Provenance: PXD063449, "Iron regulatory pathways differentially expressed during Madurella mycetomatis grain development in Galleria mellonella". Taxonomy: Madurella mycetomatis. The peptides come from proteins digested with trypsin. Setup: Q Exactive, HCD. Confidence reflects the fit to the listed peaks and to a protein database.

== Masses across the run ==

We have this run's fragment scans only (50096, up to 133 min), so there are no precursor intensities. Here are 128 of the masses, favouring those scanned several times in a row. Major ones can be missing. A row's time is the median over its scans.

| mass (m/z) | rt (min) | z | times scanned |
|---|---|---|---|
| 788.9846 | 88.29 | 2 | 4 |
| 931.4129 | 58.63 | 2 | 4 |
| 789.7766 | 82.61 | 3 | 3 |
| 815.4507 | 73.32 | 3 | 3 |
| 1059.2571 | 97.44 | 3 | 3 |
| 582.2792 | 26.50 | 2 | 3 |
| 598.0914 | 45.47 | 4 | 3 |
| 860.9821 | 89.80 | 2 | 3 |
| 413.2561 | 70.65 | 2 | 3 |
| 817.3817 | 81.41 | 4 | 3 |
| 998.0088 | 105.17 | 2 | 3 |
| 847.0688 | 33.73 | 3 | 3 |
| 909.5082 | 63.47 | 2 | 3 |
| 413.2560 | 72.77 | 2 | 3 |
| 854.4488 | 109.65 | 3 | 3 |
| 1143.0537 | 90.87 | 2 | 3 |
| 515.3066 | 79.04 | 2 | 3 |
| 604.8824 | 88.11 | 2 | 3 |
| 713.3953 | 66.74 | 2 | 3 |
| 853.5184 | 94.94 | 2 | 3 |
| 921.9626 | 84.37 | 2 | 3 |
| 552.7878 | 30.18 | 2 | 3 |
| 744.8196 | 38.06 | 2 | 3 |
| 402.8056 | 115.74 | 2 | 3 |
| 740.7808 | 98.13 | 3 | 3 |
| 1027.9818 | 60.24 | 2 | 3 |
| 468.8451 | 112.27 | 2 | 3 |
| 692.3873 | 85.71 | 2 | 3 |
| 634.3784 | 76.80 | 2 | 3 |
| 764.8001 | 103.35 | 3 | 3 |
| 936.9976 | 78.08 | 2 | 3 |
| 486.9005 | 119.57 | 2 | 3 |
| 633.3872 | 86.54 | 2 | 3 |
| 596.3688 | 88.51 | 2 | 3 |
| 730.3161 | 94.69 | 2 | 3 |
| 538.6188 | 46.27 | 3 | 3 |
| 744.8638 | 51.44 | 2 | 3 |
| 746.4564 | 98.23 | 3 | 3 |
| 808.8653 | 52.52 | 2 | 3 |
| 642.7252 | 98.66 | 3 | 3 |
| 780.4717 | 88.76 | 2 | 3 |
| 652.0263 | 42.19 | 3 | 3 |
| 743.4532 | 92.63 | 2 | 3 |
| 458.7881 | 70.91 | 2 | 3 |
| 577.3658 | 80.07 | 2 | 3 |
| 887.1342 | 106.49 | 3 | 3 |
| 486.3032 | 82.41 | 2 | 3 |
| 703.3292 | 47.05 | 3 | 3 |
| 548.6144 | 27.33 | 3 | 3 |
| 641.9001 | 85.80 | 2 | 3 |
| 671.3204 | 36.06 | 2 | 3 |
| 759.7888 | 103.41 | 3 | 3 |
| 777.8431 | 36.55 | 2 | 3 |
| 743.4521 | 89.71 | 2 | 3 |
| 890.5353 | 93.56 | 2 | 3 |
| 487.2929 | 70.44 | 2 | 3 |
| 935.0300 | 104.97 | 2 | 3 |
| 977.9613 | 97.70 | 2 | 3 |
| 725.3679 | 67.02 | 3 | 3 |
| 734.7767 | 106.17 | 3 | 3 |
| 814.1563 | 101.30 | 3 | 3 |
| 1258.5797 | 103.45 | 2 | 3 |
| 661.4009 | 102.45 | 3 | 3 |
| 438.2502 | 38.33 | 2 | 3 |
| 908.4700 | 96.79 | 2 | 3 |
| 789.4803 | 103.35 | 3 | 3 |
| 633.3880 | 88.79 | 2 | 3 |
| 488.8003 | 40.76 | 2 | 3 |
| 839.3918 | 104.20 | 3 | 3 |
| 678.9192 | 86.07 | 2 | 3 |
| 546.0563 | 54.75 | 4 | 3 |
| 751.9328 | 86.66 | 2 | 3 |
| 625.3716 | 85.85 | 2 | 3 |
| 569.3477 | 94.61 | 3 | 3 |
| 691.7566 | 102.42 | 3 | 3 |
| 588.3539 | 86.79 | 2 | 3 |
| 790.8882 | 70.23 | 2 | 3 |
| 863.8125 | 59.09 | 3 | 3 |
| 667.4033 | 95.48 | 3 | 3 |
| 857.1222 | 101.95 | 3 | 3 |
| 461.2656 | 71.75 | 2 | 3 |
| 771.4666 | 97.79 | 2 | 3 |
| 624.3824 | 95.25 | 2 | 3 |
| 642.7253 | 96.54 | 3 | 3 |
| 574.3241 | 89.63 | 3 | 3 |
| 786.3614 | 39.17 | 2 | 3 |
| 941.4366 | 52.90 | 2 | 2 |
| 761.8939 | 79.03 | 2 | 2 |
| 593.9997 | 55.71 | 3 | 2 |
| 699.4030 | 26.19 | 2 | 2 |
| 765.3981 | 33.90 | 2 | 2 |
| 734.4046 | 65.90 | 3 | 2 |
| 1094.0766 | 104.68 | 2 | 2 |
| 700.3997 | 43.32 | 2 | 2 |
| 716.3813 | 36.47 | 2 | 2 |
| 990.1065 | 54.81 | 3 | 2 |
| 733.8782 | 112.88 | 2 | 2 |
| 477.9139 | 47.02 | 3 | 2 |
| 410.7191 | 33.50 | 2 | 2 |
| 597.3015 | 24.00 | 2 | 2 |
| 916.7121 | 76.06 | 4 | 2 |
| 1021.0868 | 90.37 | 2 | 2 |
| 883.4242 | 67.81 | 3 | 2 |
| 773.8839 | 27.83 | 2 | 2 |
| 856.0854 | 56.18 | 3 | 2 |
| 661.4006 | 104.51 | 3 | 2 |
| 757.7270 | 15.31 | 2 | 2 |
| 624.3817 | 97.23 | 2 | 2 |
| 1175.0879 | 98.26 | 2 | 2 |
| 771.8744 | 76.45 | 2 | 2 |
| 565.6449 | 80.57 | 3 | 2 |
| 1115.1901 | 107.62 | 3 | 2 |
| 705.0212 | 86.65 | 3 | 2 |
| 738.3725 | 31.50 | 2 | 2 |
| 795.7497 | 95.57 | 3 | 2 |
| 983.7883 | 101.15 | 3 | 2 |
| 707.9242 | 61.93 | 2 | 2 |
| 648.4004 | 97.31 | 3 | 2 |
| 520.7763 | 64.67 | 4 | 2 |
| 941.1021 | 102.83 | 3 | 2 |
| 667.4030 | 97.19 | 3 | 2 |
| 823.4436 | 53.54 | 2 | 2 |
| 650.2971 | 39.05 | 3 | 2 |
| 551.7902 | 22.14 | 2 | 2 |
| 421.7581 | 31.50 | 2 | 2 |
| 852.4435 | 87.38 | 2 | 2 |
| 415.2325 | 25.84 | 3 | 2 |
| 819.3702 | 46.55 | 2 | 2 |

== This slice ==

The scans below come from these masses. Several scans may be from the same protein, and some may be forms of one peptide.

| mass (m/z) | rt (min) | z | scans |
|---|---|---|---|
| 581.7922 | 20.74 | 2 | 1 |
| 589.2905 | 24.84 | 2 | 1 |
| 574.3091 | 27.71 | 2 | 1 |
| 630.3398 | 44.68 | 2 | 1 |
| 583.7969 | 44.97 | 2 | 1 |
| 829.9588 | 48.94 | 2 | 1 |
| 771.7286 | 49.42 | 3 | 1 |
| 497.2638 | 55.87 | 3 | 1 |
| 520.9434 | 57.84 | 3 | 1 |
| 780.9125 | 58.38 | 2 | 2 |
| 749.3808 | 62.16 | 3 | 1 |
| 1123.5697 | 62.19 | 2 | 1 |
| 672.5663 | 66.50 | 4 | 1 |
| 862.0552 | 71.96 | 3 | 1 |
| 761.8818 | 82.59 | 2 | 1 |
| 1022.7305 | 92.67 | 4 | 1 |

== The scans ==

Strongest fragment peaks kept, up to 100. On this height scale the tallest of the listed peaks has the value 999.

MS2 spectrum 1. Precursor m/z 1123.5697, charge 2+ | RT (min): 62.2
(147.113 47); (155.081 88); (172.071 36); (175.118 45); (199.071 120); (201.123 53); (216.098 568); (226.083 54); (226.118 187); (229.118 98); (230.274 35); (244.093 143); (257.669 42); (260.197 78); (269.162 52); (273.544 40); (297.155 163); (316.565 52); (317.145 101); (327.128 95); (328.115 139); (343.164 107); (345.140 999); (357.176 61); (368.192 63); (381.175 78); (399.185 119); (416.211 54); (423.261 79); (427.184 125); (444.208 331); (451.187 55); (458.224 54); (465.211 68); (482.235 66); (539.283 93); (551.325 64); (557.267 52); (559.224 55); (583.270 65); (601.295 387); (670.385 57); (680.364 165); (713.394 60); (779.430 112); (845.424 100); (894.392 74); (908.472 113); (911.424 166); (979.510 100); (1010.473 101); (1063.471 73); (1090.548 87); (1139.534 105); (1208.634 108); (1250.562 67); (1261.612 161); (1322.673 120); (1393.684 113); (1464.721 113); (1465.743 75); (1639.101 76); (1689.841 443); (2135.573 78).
Fragment ions:
ion	m/z
y_1	147.113
y_2	260.197
y_3	423.261
y_4	551.325
y_5	680.364
y_6	779.430
y_7	908.472
y_8	979.510
y_11	1322.673
y_12	1393.684
y_13	1464.721
y_16	1689.841
y_16++	845.424
b_2	216.098
b_3	345.140
b_4	444.208
y_9-NH3	1090.548
b_2-NH3	199.071
b_3-H2O	327.128
b_3-NH3	328.115
b_4-NH3	427.184
b_5-H2O	539.283
a_3	317.145
a_4	416.211
int PG	155.081
int EV-CO	201.123
int NE-H2O	226.083
int PGA	226.118
int EV	229.118
int NE	244.093
int PGAA	297.155
int NEV	343.164
int VEQ	357.176
int PGAAA	368.192
int PGAAAN	482.235
Sequence: TNEVLPGAAANTQAEVEQYIK
Confidence: 99%
Source protein: Oxygen-dependent choline dehydrogenase (MMYC01_203429, A0A175W912)

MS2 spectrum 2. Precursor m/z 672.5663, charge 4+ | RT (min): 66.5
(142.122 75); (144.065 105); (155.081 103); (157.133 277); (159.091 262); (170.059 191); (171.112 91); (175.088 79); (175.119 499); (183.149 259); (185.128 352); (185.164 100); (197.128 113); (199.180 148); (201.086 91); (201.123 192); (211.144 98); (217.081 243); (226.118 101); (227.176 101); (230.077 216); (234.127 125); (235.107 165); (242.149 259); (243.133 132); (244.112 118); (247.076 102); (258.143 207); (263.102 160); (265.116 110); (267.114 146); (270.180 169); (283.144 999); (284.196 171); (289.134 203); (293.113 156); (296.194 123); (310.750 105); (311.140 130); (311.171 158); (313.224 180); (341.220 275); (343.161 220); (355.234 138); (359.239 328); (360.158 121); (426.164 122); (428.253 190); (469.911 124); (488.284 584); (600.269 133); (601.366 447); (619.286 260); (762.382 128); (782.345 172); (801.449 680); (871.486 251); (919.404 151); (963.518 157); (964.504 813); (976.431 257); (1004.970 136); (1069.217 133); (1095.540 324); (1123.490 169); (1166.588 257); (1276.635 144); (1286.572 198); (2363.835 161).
Fragment ions:
ion	m/z
y_1	175.119
y_3	359.239
y_4	488.284
y_5	601.366
y_7	801.449
y_8	964.504
y_9	1095.540
y_10	1166.588
b_2	311.140
b_3	426.164
y_11-H2O	1276.635
a_2	283.144
Sequence: YFDTGSGDHGKDLQAMYEAIELAR
Confidence: 90%
Source protein: Oxygen-dependent choline dehydrogenase (MMYC01_203429, A0A175W912)

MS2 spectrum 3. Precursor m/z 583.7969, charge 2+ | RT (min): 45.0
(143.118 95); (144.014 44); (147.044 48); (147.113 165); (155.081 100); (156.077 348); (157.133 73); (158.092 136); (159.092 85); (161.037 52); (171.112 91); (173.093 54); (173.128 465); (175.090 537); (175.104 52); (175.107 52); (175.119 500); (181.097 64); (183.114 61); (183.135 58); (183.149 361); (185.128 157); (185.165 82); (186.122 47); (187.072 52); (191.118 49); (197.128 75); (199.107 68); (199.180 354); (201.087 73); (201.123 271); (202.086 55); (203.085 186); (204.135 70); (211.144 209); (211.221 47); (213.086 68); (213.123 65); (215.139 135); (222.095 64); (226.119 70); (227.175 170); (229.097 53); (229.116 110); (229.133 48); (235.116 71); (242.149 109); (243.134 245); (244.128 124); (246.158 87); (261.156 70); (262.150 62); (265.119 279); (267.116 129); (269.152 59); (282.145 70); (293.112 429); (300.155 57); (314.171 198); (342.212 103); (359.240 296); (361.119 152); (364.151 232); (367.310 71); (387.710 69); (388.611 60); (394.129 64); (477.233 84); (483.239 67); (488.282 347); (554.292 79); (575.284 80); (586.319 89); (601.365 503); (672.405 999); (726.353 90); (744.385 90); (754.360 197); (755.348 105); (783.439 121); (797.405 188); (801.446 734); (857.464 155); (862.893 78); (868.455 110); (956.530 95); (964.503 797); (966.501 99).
Relative to scan 2, this peptide measures about 1520.66 Da lighter. The peaks in common include scan 2's y_1, y_3, y_4, y_5, y_7 and y_8.
Fragment ions:
ion	m/z
y_1	175.119
y_2	246.158
y_3	359.240
y_4	488.282
y_5	601.365
y_6	672.405
y_7	801.446
y_8	964.503
b_2	203.085
y_1-NH3	158.092
y_3-NH3	342.212
y_7-H2O	783.439
a_2	175.090
p-NH3++	575.284
int EAI	314.171
int YEA	364.151
int YEAI	477.233
Sequence: AMYEAIELAR
Confidence: 99%
Source protein: Oxygen-dependent choline dehydrogenase (MMYC01_203429, A0A175W912)

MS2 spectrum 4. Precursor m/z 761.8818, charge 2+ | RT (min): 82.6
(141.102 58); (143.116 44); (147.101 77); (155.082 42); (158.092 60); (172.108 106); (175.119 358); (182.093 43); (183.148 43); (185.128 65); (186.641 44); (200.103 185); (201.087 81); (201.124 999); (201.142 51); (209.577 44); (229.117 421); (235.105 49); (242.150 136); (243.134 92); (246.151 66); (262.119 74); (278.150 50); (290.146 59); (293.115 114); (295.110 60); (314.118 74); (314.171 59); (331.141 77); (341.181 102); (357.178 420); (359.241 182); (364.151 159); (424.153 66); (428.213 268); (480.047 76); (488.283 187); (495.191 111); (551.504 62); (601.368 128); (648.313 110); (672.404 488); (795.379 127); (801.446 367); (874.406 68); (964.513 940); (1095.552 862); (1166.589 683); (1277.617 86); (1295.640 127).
Compared with scan 3, this peptide measures about 356.17 Da heavier. The peaks in common include scan 3's y_1, y_3, y_4, y_5, y_6, y_7 and y_8.
Fragment ions:
ion	m/z
y_1	175.119
y_3	359.241
y_4	488.283
y_5	601.368
y_6	672.404
y_7	801.446
y_8	964.513
y_9	1095.552
y_10	1166.589
b_2	229.117
b_3	357.178
b_4	428.213
b_11	1277.617
y_1-NH3	158.092
a_2	201.124
int QA-CO	172.108
int AI	185.128
int QA	200.103
int EA	201.087
int LQ	242.150
int IE	243.134
int YE	293.115
int MY	295.110
int EAI	314.171
int QAM	331.141
int YEA	364.151
int MYE	424.153
int AMYE	495.191
Sequence: DLQAMYEAIELAR
Confidence: 99%
Source protein: Oxygen-dependent choline dehydrogenase (MMYC01_203429, A0A175W912)

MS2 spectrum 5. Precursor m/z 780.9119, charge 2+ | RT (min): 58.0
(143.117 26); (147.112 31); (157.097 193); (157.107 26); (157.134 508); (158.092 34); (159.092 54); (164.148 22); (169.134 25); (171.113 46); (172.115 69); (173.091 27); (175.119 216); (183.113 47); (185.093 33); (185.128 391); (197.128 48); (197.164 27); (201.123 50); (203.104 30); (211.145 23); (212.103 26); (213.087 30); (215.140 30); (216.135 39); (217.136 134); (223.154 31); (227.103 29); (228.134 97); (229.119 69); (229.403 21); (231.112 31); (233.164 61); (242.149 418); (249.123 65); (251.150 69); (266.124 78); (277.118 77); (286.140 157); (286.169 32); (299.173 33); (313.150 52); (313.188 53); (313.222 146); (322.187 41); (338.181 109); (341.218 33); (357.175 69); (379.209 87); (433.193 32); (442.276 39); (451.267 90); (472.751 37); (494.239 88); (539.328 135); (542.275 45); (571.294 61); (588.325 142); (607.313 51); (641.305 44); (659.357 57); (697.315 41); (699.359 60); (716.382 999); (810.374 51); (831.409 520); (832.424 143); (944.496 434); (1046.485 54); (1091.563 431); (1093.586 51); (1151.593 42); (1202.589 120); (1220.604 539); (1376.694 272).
Fragment ions:
ion	m/z
y_1	175.119
y_2	338.181
y_3	451.267
y_4	588.325
y_5	659.357
y_6	716.382
y_7	831.409
y_8	944.496
y_8++	472.751
y_9	1091.563
y_10	1220.604
y_12	1376.694
b_2	185.128
b_3	242.149
b_4	341.218
y_1-H2O	157.107
y_1-NH3	158.092
y_4-NH3	571.294
y_6-NH3	699.359
y_10-H2O	1202.589
a_2	157.134
a_4	313.222
int IG-CO	143.117
int GV	157.097
int IG	171.113
int VE-CO	201.123
int HL-CO	223.154
int VE	229.119
int EF-CO	249.123
int HL	251.150
int GAH	266.124
int EF	277.118
int GVE	286.140
int AHL	322.187
int LDGA	357.175
int GAHL	379.209
Sequence: AIGVEFLDGAHLYR
Confidence: 99%
Source protein: Oxygen-dependent choline dehydrogenase (MMYC01_203429, A0A175W912)

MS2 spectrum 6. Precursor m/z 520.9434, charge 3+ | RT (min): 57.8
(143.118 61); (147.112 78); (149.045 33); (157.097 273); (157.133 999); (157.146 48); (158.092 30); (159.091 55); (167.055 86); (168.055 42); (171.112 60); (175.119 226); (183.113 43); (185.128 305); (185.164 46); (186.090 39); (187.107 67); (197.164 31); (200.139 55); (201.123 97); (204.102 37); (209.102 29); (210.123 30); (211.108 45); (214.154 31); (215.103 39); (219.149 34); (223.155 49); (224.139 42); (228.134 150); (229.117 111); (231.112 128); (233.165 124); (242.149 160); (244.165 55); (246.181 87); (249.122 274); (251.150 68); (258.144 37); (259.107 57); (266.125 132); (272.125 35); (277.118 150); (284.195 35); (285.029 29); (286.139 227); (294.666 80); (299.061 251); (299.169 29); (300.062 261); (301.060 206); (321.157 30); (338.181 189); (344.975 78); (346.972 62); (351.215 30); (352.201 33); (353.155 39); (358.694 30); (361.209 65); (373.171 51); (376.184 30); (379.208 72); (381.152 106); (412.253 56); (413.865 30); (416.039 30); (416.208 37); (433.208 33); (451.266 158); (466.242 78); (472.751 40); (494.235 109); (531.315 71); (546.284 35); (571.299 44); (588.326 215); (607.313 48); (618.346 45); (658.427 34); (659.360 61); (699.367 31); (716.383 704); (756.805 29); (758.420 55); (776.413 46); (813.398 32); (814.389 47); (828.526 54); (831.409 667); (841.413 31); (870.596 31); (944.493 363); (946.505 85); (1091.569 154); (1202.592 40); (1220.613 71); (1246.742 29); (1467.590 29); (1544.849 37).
The same neutral mass as scan 5, at another charge and at about the same time. The peaks in common include scan 5's y_4, y_5, y_6, y_7, y_8, y_8++, y_9 and y_10.
Fragment ions:
ion	m/z
y_1	175.119
y_2	338.181
y_3	451.266
y_4	588.326
y_4++	294.666
y_5	659.360
y_6	716.383
y_6++	358.694
y_7	831.409
y_7++	416.208
y_8	944.493
y_8++	472.751
y_9	1091.569
y_9++	546.284
y_10	1220.613
b_2	185.128
b_3	242.149
y_1-NH3	158.092
y_2-NH3	321.157
y_4-NH3	571.299
y_7-H2O	813.398
y_7-NH3	814.389
y_10-H2O	1202.592
b_3-H2O	224.139
a_2	157.133
a_3	214.154
int IG-CO	143.118
int GV	157.097
int IG	171.112
int VE-CO	201.123
int AH	209.102
int VE-H2O	211.108
int HL-CO	223.155
int VE	229.117
int EF-CO	249.122
int HL	251.150
int EF-H2O	259.107
int GAH	266.125
int EF	277.118
int GVE	286.139
int VEF	376.184
int GAHL	379.208
int DGAH	381.152
int GVEF	433.208
Sequence: AIGVEFLDGAHLYR
Confidence: 99%
Source protein: Oxygen-dependent choline dehydrogenase (MMYC01_203429, A0A175W912)

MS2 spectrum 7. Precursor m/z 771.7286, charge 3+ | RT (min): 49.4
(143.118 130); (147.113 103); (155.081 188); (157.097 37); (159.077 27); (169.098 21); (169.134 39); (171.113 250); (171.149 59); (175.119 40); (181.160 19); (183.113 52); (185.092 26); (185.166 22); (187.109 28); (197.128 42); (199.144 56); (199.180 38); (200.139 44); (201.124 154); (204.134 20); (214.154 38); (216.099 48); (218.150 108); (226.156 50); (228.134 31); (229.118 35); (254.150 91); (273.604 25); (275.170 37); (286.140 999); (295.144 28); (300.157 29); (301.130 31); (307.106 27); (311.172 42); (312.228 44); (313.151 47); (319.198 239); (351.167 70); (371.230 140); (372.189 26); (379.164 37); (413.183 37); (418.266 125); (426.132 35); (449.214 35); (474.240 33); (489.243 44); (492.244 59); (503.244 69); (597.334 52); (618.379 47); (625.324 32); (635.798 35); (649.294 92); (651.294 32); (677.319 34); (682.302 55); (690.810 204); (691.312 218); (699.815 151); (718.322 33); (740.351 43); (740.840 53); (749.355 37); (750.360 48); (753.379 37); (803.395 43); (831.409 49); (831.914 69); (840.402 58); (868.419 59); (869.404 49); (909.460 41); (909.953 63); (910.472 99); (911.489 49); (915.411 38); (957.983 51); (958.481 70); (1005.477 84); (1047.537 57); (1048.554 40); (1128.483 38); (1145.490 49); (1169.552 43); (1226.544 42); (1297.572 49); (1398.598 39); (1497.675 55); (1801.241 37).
Fragment ions:
ion	m/z
y_1	147.113
y_2	218.150
y_3	319.198
y_4	418.266
y_6	618.379
y_9	1047.537
y_15++	831.409
y_17++	909.460
y_18++	957.983
b_2	171.113
b_3	286.140
b_10	910.472
y_2-H2O	200.139
y_2-NH3	201.124
a_2	143.118
int PGV	254.150
int ADL	300.157
int PGVG	311.172
int VVTA	371.230
int GSNL	372.189
y_15++ isotope	831.914
y_18++ isotope	958.481
Sequence: VADLPGVGSNLQDHYETVVTAK
Confidence: 99%
Source protein: Oxygen-dependent choline dehydrogenase (MMYC01_203429, A0A175W912)

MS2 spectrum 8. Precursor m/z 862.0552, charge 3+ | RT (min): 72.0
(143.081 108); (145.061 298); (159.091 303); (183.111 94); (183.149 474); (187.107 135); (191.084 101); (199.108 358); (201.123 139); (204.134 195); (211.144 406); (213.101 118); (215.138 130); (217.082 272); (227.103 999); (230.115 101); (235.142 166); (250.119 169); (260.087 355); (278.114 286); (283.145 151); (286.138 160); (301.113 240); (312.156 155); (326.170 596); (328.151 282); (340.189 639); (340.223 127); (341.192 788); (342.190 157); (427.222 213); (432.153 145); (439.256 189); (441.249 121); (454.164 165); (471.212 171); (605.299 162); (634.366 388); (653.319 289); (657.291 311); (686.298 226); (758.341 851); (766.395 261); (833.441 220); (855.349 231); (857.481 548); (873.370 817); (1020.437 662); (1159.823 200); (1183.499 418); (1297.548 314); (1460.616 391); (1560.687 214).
Fragment ions:
ion	m/z
y_2	204.134
y_3	341.192
y_7	657.291
y_8	758.341
y_9	873.370
y_10	1020.437
y_11	1183.499
y_12	1297.548
y_13	1460.616
b_2	145.061
b_3	260.087
b_7	686.298
y_2-NH3	187.107
int DPL	326.170
int TPE	328.151
int PEIV	439.256
Sequence: SGDPLDTPEIVYNYFDTGSGDHGK
Confidence: 99%
Source protein: Oxygen-dependent choline dehydrogenase (MMYC01_203429, A0A175W912)

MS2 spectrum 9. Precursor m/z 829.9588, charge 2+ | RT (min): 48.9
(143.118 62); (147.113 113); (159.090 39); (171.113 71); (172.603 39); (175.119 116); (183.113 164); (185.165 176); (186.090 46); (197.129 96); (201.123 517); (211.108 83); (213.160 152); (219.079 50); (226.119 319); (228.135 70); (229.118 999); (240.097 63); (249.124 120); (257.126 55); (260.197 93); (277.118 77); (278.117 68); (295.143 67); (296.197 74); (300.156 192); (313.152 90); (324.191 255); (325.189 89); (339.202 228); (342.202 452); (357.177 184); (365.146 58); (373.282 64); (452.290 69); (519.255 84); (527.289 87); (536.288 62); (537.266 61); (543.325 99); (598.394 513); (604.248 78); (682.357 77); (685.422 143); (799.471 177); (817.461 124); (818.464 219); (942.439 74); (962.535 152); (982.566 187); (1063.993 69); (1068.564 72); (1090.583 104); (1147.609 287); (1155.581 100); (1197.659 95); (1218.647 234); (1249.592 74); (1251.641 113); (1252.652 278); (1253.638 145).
Fragment ions:
ion	m/z
y_1	147.113
y_2	260.197
y_3	373.282
y_5	598.394
y_6	685.422
y_7	799.471
y_8	962.535
y_10	1090.583
y_11	1147.609
y_12	1218.647
b_2	229.118
b_3	342.202
b_2-H2O	211.108
b_3-H2O	324.191
a_2	201.123
int VA-CO	143.118
int VA	171.113
int VI-CO	185.165
int VI	213.160
int PQ	226.119
int VAG	228.135
int AGGA	257.126
int SPQ	313.152
int PQI	339.202
int YNS	365.146
int PQIL	452.290
Sequence: EVIVAGGAYNSPQILK
Confidence: 99%
Source protein: Oxygen-dependent choline dehydrogenase (MMYC01_203429, A0A175W912)

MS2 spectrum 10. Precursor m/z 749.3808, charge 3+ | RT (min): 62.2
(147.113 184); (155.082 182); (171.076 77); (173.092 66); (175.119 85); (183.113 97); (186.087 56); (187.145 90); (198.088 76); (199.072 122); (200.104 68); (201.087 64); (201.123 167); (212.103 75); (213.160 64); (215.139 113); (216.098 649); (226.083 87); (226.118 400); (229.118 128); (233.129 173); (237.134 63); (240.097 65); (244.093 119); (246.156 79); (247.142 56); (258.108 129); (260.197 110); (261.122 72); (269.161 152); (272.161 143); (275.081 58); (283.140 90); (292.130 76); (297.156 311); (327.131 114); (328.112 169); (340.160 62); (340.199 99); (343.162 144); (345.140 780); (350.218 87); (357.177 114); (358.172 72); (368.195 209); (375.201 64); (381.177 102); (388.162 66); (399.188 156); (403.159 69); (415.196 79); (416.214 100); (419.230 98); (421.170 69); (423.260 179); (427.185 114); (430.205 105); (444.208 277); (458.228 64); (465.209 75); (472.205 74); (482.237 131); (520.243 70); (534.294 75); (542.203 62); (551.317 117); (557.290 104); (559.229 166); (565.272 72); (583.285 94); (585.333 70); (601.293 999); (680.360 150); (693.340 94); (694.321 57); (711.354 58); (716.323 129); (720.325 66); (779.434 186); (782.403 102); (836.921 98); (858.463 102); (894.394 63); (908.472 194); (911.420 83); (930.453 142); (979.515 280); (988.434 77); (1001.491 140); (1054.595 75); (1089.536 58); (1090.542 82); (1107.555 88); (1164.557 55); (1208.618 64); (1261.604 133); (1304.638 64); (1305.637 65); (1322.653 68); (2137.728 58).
The same neutral mass as scan 1, at another charge and at about the same time. The peaks in common include that scan's y_2, y_3, y_4, y_5, y_6, y_7, y_8 and y_11.
Fragment ions:
ion	m/z
y_1	147.113
y_2	260.197
y_3	423.260
y_4	551.317
y_5	680.360
y_6	779.434
y_7	908.472
y_8	979.515
y_9	1107.555
y_10	1208.618
y_11	1322.653
b_2	216.098
b_3	345.140
b_4	444.208
b_5	557.290
b_8	782.403
y_4-NH3	534.294
y_9-NH3	1090.542
y_11-H2O	1304.638
y_11-NH3	1305.637
y_16-NH3++	836.921
b_2-H2O	198.088
b_2-NH3	199.072
b_3-H2O	327.131
b_3-NH3	328.112
b_4-NH3	427.185
a_4	416.214
int GAA	200.104
int PGA	226.118
int PGAA	297.156
int NEV	343.162
int VEQ	357.177
int AANT	358.172
int PGAAA	368.195
int EQY-H2O	403.159
int ANTQ	415.196
int EQY	421.170
int PGAAAN	482.237
int VEQY	520.243
Sequence: TNEVLPGAAANTQAEVEQYIK
Confidence: 99%
Source protein: Oxygen-dependent choline dehydrogenase (MMYC01_203429, A0A175W912)
Likely co-fragmented peptide: C[Carbamidomethyl]NLGNPANFPYATIDPEEAR, 3+, precursor 750.35. Ions: y_1 175.119, y_2 246.156, b_2 275.081, y_3 375.201, b_3 388.162, b_5 559.229, y_5 601.293, y_6 716.323, y_8 930.453, b_9 988.434, y_9 1001.491, y_10 1164.557, y_11 1261.604

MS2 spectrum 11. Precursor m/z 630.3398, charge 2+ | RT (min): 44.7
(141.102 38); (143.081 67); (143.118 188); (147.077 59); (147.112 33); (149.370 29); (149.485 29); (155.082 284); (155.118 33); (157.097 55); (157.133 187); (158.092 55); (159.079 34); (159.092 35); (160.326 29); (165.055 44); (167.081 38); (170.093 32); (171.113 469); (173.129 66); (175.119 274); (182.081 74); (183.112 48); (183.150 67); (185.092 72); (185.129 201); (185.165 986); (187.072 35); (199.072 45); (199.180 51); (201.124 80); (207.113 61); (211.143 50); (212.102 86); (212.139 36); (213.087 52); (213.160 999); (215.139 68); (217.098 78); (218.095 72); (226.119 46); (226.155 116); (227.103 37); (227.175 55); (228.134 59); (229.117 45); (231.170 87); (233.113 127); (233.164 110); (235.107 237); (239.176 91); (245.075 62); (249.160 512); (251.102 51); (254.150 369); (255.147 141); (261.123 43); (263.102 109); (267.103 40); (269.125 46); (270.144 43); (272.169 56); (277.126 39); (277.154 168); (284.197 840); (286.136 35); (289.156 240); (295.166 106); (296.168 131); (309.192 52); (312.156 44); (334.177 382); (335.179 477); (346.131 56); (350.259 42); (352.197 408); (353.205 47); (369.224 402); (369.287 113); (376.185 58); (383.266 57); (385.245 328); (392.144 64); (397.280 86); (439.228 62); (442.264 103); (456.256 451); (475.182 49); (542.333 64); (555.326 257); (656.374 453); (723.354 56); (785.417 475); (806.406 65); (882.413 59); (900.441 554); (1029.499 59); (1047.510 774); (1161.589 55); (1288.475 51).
Fragment ions:
ion	m/z
y_1	175.119
y_2	272.169
y_3	369.224
y_4	456.256
y_5	555.326
y_6	656.374
y_7	785.417
y_8	900.441
y_9	1047.510
b_2	213.160
y_1-NH3	158.092
y_2-NH3	255.147
y_3-NH3	352.197
y_4-NH3	439.228
y_9-H2O	1029.499
a_2	185.165
int SP-CO	157.097
int SP-H2O	167.081
int TV-CO	173.129
int TV-H2O	183.112
int SP	185.092
int TV	201.124
int FD-CO	235.107
int DE	245.075
int FD	263.102
int LFD	376.185
int FDE	392.144
Sequence: VLFDETVSPPR
Confidence: 90%
Source protein: Oxygen-dependent choline dehydrogenase (MMYC01_203429, A0A175W912)

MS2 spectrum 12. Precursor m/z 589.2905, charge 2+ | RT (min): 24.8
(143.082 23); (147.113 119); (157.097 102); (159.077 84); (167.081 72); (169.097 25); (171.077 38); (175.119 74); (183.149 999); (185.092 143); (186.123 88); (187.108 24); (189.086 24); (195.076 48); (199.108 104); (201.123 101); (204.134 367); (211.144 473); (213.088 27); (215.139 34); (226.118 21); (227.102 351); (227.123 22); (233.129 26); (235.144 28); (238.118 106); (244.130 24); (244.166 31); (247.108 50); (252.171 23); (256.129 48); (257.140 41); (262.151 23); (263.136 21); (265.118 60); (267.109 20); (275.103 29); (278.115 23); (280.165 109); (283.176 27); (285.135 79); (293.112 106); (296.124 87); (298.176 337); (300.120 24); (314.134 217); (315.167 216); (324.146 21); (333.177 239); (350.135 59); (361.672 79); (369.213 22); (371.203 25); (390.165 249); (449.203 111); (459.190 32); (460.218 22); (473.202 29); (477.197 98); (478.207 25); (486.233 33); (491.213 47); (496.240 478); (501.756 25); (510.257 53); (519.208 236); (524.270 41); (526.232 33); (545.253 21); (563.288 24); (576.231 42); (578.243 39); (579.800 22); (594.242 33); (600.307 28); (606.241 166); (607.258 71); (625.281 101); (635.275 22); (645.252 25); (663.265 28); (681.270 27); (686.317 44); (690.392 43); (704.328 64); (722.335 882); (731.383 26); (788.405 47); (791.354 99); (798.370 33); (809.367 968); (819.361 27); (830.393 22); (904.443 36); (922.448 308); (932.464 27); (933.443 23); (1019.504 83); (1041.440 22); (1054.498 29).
Fragment ions:
ion	m/z
y_1	147.113
y_2	204.134
y_3	333.177
y_4	496.240
y_5	625.281
y_6	722.335
y_6++	361.672
y_7	809.367
y_8	922.448
y_9	1019.504
y_9++	510.257
b_2	159.077
b_3	256.129
b_4	369.213
y_2-H2O	186.123
y_2-NH3	187.108
y_3-H2O	315.167
y_6-H2O	704.328
y_7-H2O	791.354
y_8-H2O	904.443
y_10-NH3++	545.253
b_3-H2O	238.118
int SP-CO	157.097
int SP-H2O	167.081
int PL-CO	183.149
int SP	185.092
int PE-CO	199.108
int LS	201.123
int PL	211.144
int PE	227.102
int EY-CO	265.118
int EY-H2O	275.103
int SPL-H2O	280.165
int EY	293.112
int SPE-H2O	296.124
int SPL	298.176
int SPE	314.134
int YEG	350.135
int PEY	390.165
int SPEY	477.197
int PEYE	519.208
int PLSPE	524.270
int PEYEG	576.231
Sequence: ASPLSPEYEGK
Confidence: 99%
Source protein: Oxygen-dependent choline dehydrogenase (MMYC01_203429, A0A175W912)

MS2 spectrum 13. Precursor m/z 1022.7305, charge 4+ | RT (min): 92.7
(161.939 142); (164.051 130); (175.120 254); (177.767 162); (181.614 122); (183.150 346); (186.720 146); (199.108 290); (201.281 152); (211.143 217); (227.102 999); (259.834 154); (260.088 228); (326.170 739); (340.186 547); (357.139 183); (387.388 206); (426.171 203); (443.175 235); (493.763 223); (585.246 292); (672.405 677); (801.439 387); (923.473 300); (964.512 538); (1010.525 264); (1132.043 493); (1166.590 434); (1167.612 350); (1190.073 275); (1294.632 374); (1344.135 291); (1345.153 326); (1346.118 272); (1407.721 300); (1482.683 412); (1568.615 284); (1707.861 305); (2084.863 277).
Relative to scan 2, the neutral mass is about 1400.66 Da heavier. Shared peaks include that scan's y_1, y_7, y_8 and y_10.
Fragment ions:
ion	m/z
y_1	175.120
y_6	672.405
y_7	801.439
y_8	964.512
y_10	1166.590
y_11	1294.632
y_12	1407.721
y_15	1707.861
y_24++	1344.135
y_26++	1482.683
b_3	260.088
b_4	357.139
b_6	585.246
int DPL	326.170
int PEI	340.186
int DTPE	443.175
Sequence: SGDPLDTPEIVYNYFDTGSGDHGKDLQAMYEAIELAR
Confidence: 90%
Source protein: Oxygen-dependent choline dehydrogenase (MMYC01_203429, A0A175W912)

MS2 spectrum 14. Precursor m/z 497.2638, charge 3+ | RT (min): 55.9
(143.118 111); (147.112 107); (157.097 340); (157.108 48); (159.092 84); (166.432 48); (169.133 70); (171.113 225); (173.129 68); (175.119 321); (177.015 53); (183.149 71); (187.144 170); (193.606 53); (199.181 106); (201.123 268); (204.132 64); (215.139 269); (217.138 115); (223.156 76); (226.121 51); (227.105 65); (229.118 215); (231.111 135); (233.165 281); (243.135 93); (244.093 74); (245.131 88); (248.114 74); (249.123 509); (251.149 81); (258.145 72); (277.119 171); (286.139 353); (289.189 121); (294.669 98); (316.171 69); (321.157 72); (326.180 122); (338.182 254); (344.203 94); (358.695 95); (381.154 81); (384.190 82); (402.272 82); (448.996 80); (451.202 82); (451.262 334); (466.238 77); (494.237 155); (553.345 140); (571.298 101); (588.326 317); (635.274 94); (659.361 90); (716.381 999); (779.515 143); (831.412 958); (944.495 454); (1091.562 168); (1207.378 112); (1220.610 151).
Compared with scan 6, the neutral mass is about 71.04 Da lighter. Recurring here: that scan's y_4, y_4++, y_5, y_6, y_6++, y_8, y_9 and y_10. Shifted by that mass: scan 6's b_3 to 171.113 (b_2 here).
Fragment ions:
ion	m/z
y_1	175.119
y_2	338.182
y_3	451.262
y_4	588.326
y_4++	294.669
y_5	659.361
y_6	716.381
y_6++	358.695
y_8	944.495
y_9	1091.562
y_10	1220.610
b_2	171.113
y_1-H2O	157.108
y_2-NH3	321.157
y_4-NH3	571.298
a_2	143.118
int GV	157.097
int VE-CO	201.123
int HL-CO	223.156
int VE	229.118
int DGA	244.093
int EF-CO	249.123
int HL	251.149
int EF	277.119
int GVE	286.139
int DGAH	381.154
Sequence: IGVEFLDGAHLYR
Confidence: 99%
Source protein: Oxygen-dependent choline dehydrogenase (MMYC01_203429, A0A175W912)

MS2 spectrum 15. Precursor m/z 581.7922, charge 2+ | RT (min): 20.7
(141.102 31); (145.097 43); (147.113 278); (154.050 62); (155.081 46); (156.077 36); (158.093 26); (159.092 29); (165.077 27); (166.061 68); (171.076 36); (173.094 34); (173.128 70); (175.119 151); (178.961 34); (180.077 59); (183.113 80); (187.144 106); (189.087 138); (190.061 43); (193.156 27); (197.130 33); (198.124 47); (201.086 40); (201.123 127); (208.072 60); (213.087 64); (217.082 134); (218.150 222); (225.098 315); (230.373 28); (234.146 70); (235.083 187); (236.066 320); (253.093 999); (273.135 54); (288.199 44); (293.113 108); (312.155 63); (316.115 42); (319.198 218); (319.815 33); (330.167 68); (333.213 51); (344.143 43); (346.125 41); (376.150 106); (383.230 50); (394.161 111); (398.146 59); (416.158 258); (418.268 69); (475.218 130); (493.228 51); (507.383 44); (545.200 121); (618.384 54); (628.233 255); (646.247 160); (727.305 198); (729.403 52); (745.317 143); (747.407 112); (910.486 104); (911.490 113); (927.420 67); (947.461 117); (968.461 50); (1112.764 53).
Against scan 7, the neutral mass is about 1150.59 Da lighter. Shared peaks include that scan's y_1, y_2, y_3, y_4 and y_6.
Fragment ions:
ion	m/z
y_1	147.113
y_2	218.150
y_3	319.198
y_4	418.268
y_6	618.384
y_8	910.486
b_2	253.093
b_3	416.158
b_4	545.200
b_5	646.247
b_6	745.317
y_2-NH3	201.123
b_2-H2O	235.083
b_3-H2O	398.146
b_5-H2O	628.233
b_6-H2O	727.305
b_8-H2O	927.420
a_2	225.098
int TA-CO	145.097
int TA-H2O	155.081
int TA	173.094
int YE	293.113
int ETV-H2O	312.155
int ETV	330.167
int YET-H2O	376.150
int YET	394.161
int YETV	493.228
y_8 isotope	911.490
Sequence: DHYETVVTAK
Confidence: 99%
Source protein: Oxygen-dependent choline dehydrogenase (MMYC01_203429, A0A175W912)

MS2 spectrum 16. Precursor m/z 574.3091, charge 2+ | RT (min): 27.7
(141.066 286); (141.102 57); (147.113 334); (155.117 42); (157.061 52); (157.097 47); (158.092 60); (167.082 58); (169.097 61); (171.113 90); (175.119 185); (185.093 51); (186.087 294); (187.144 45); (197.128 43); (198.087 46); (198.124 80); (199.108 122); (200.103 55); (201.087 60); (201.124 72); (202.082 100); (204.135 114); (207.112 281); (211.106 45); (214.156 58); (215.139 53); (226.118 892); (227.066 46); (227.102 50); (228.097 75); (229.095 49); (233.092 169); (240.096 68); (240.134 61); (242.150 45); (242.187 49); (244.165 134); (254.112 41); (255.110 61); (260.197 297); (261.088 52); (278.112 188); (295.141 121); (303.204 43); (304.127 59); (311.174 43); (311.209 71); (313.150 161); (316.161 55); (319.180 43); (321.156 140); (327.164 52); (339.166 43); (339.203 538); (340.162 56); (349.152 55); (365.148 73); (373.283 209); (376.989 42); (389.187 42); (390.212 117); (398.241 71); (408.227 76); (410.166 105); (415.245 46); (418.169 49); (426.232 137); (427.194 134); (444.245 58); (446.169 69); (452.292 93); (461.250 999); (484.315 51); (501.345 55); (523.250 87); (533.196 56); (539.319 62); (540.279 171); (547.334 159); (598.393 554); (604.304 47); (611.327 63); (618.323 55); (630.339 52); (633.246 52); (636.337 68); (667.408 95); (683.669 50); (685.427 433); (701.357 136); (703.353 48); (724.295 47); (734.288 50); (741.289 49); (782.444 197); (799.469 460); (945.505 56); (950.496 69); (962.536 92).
Relative to scan 9, this peptide measures about 511.30 Da lighter. Shared peaks include scan 9's y_1, y_2, y_3, y_5, y_6, y_7 and y_8.
Fragment ions:
ion	m/z
y_1	147.113
y_2	260.197
y_3	373.283
y_4	501.345
y_5	598.393
y_6	685.427
y_7	799.469
y_8	962.536
b_3	186.087
b_4	349.152
y_2-H2O	242.187
y_4-NH3	484.315
y_6-H2O	667.408
y_7-NH3	782.444
y_8-NH3	945.505
b_5-NH3	446.169
b_6-NH3	533.196
a_3	158.092
a_4	321.156
int SPQ-H2O	295.141
int SPQ	313.150
int PQI	339.203
int YNS	365.148
int SPQI	426.232
int NSPQ	427.194
Sequence: GGAYNSPQILK
Confidence: 99%
Source protein: Oxygen-dependent choline dehydrogenase (MMYC01_203429, A0A175W912)

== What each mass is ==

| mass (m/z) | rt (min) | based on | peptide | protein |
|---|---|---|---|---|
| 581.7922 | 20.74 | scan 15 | DHYETVVTAK | Oxygen-dependent choline dehydrogenase (A0A175W912) |
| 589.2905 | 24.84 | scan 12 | ASPLSPEYEGK | Oxygen-dependent choline dehydrogenase (A0A175W912) |
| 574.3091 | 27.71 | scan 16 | GGAYNSPQILK | Oxygen-dependent choline dehydrogenase (A0A175W912) |
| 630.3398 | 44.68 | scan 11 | VLFDETVSPPR | Oxygen-dependent choline dehydrogenase (A0A175W912) |
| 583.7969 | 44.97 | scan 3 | AMYEAIELAR | Oxygen-dependent choline dehydrogenase (A0A175W912) |
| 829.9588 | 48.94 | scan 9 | EVIVAGGAYNSPQILK | Oxygen-dependent choline dehydrogenase (A0A175W912) |
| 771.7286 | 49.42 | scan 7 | VADLPGVGSNLQDHYETVVTAK | Oxygen-dependent choline dehydrogenase (A0A175W912) |
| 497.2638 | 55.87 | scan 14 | IGVEFLDGAHLYR | Oxygen-dependent choline dehydrogenase (A0A175W912) |
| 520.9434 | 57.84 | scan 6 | AIGVEFLDGAHLYR | Oxygen-dependent choline dehydrogenase (A0A175W912) |
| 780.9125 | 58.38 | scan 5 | AIGVEFLDGAHLYR | Oxygen-dependent choline dehydrogenase (A0A175W912) |
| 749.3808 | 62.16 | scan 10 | TNEVLPGAAANTQAEVEQYIK | Oxygen-dependent choline dehydrogenase (A0A175W912) |
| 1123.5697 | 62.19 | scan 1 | TNEVLPGAAANTQAEVEQYIK | Oxygen-dependent choline dehydrogenase (A0A175W912) |
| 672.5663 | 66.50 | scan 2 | YFDTGSGDHGKDLQAMYEAIELAR | Oxygen-dependent choline dehydrogenase (A0A175W912) |
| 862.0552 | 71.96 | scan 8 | SGDPLDTPEIVYNYFDTGSGDHGK | Oxygen-dependent choline dehydrogenase (A0A175W912) |
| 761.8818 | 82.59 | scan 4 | DLQAMYEAIELAR | Oxygen-dependent choline dehydrogenase (A0A175W912) |
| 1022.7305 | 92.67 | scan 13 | SGDPLDTPEIVYNYFDTGSGDHGKDLQAMYEAIELAR | Oxygen-dependent choline dehydrogenase (A0A175W912) |

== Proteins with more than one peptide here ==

- Scans 1, 2, 3, 4, 5, 6, 7, 8, 9, 10, 11, 12, 13, 14, 15 and 16: 14 peptides of Oxygen-dependent choline dehydrogenase (MMYC01_203429, A0A175W912). These scans cover residues 302-337, 362-377, 395-416, 524-560 and 570-590 of its 661 residues.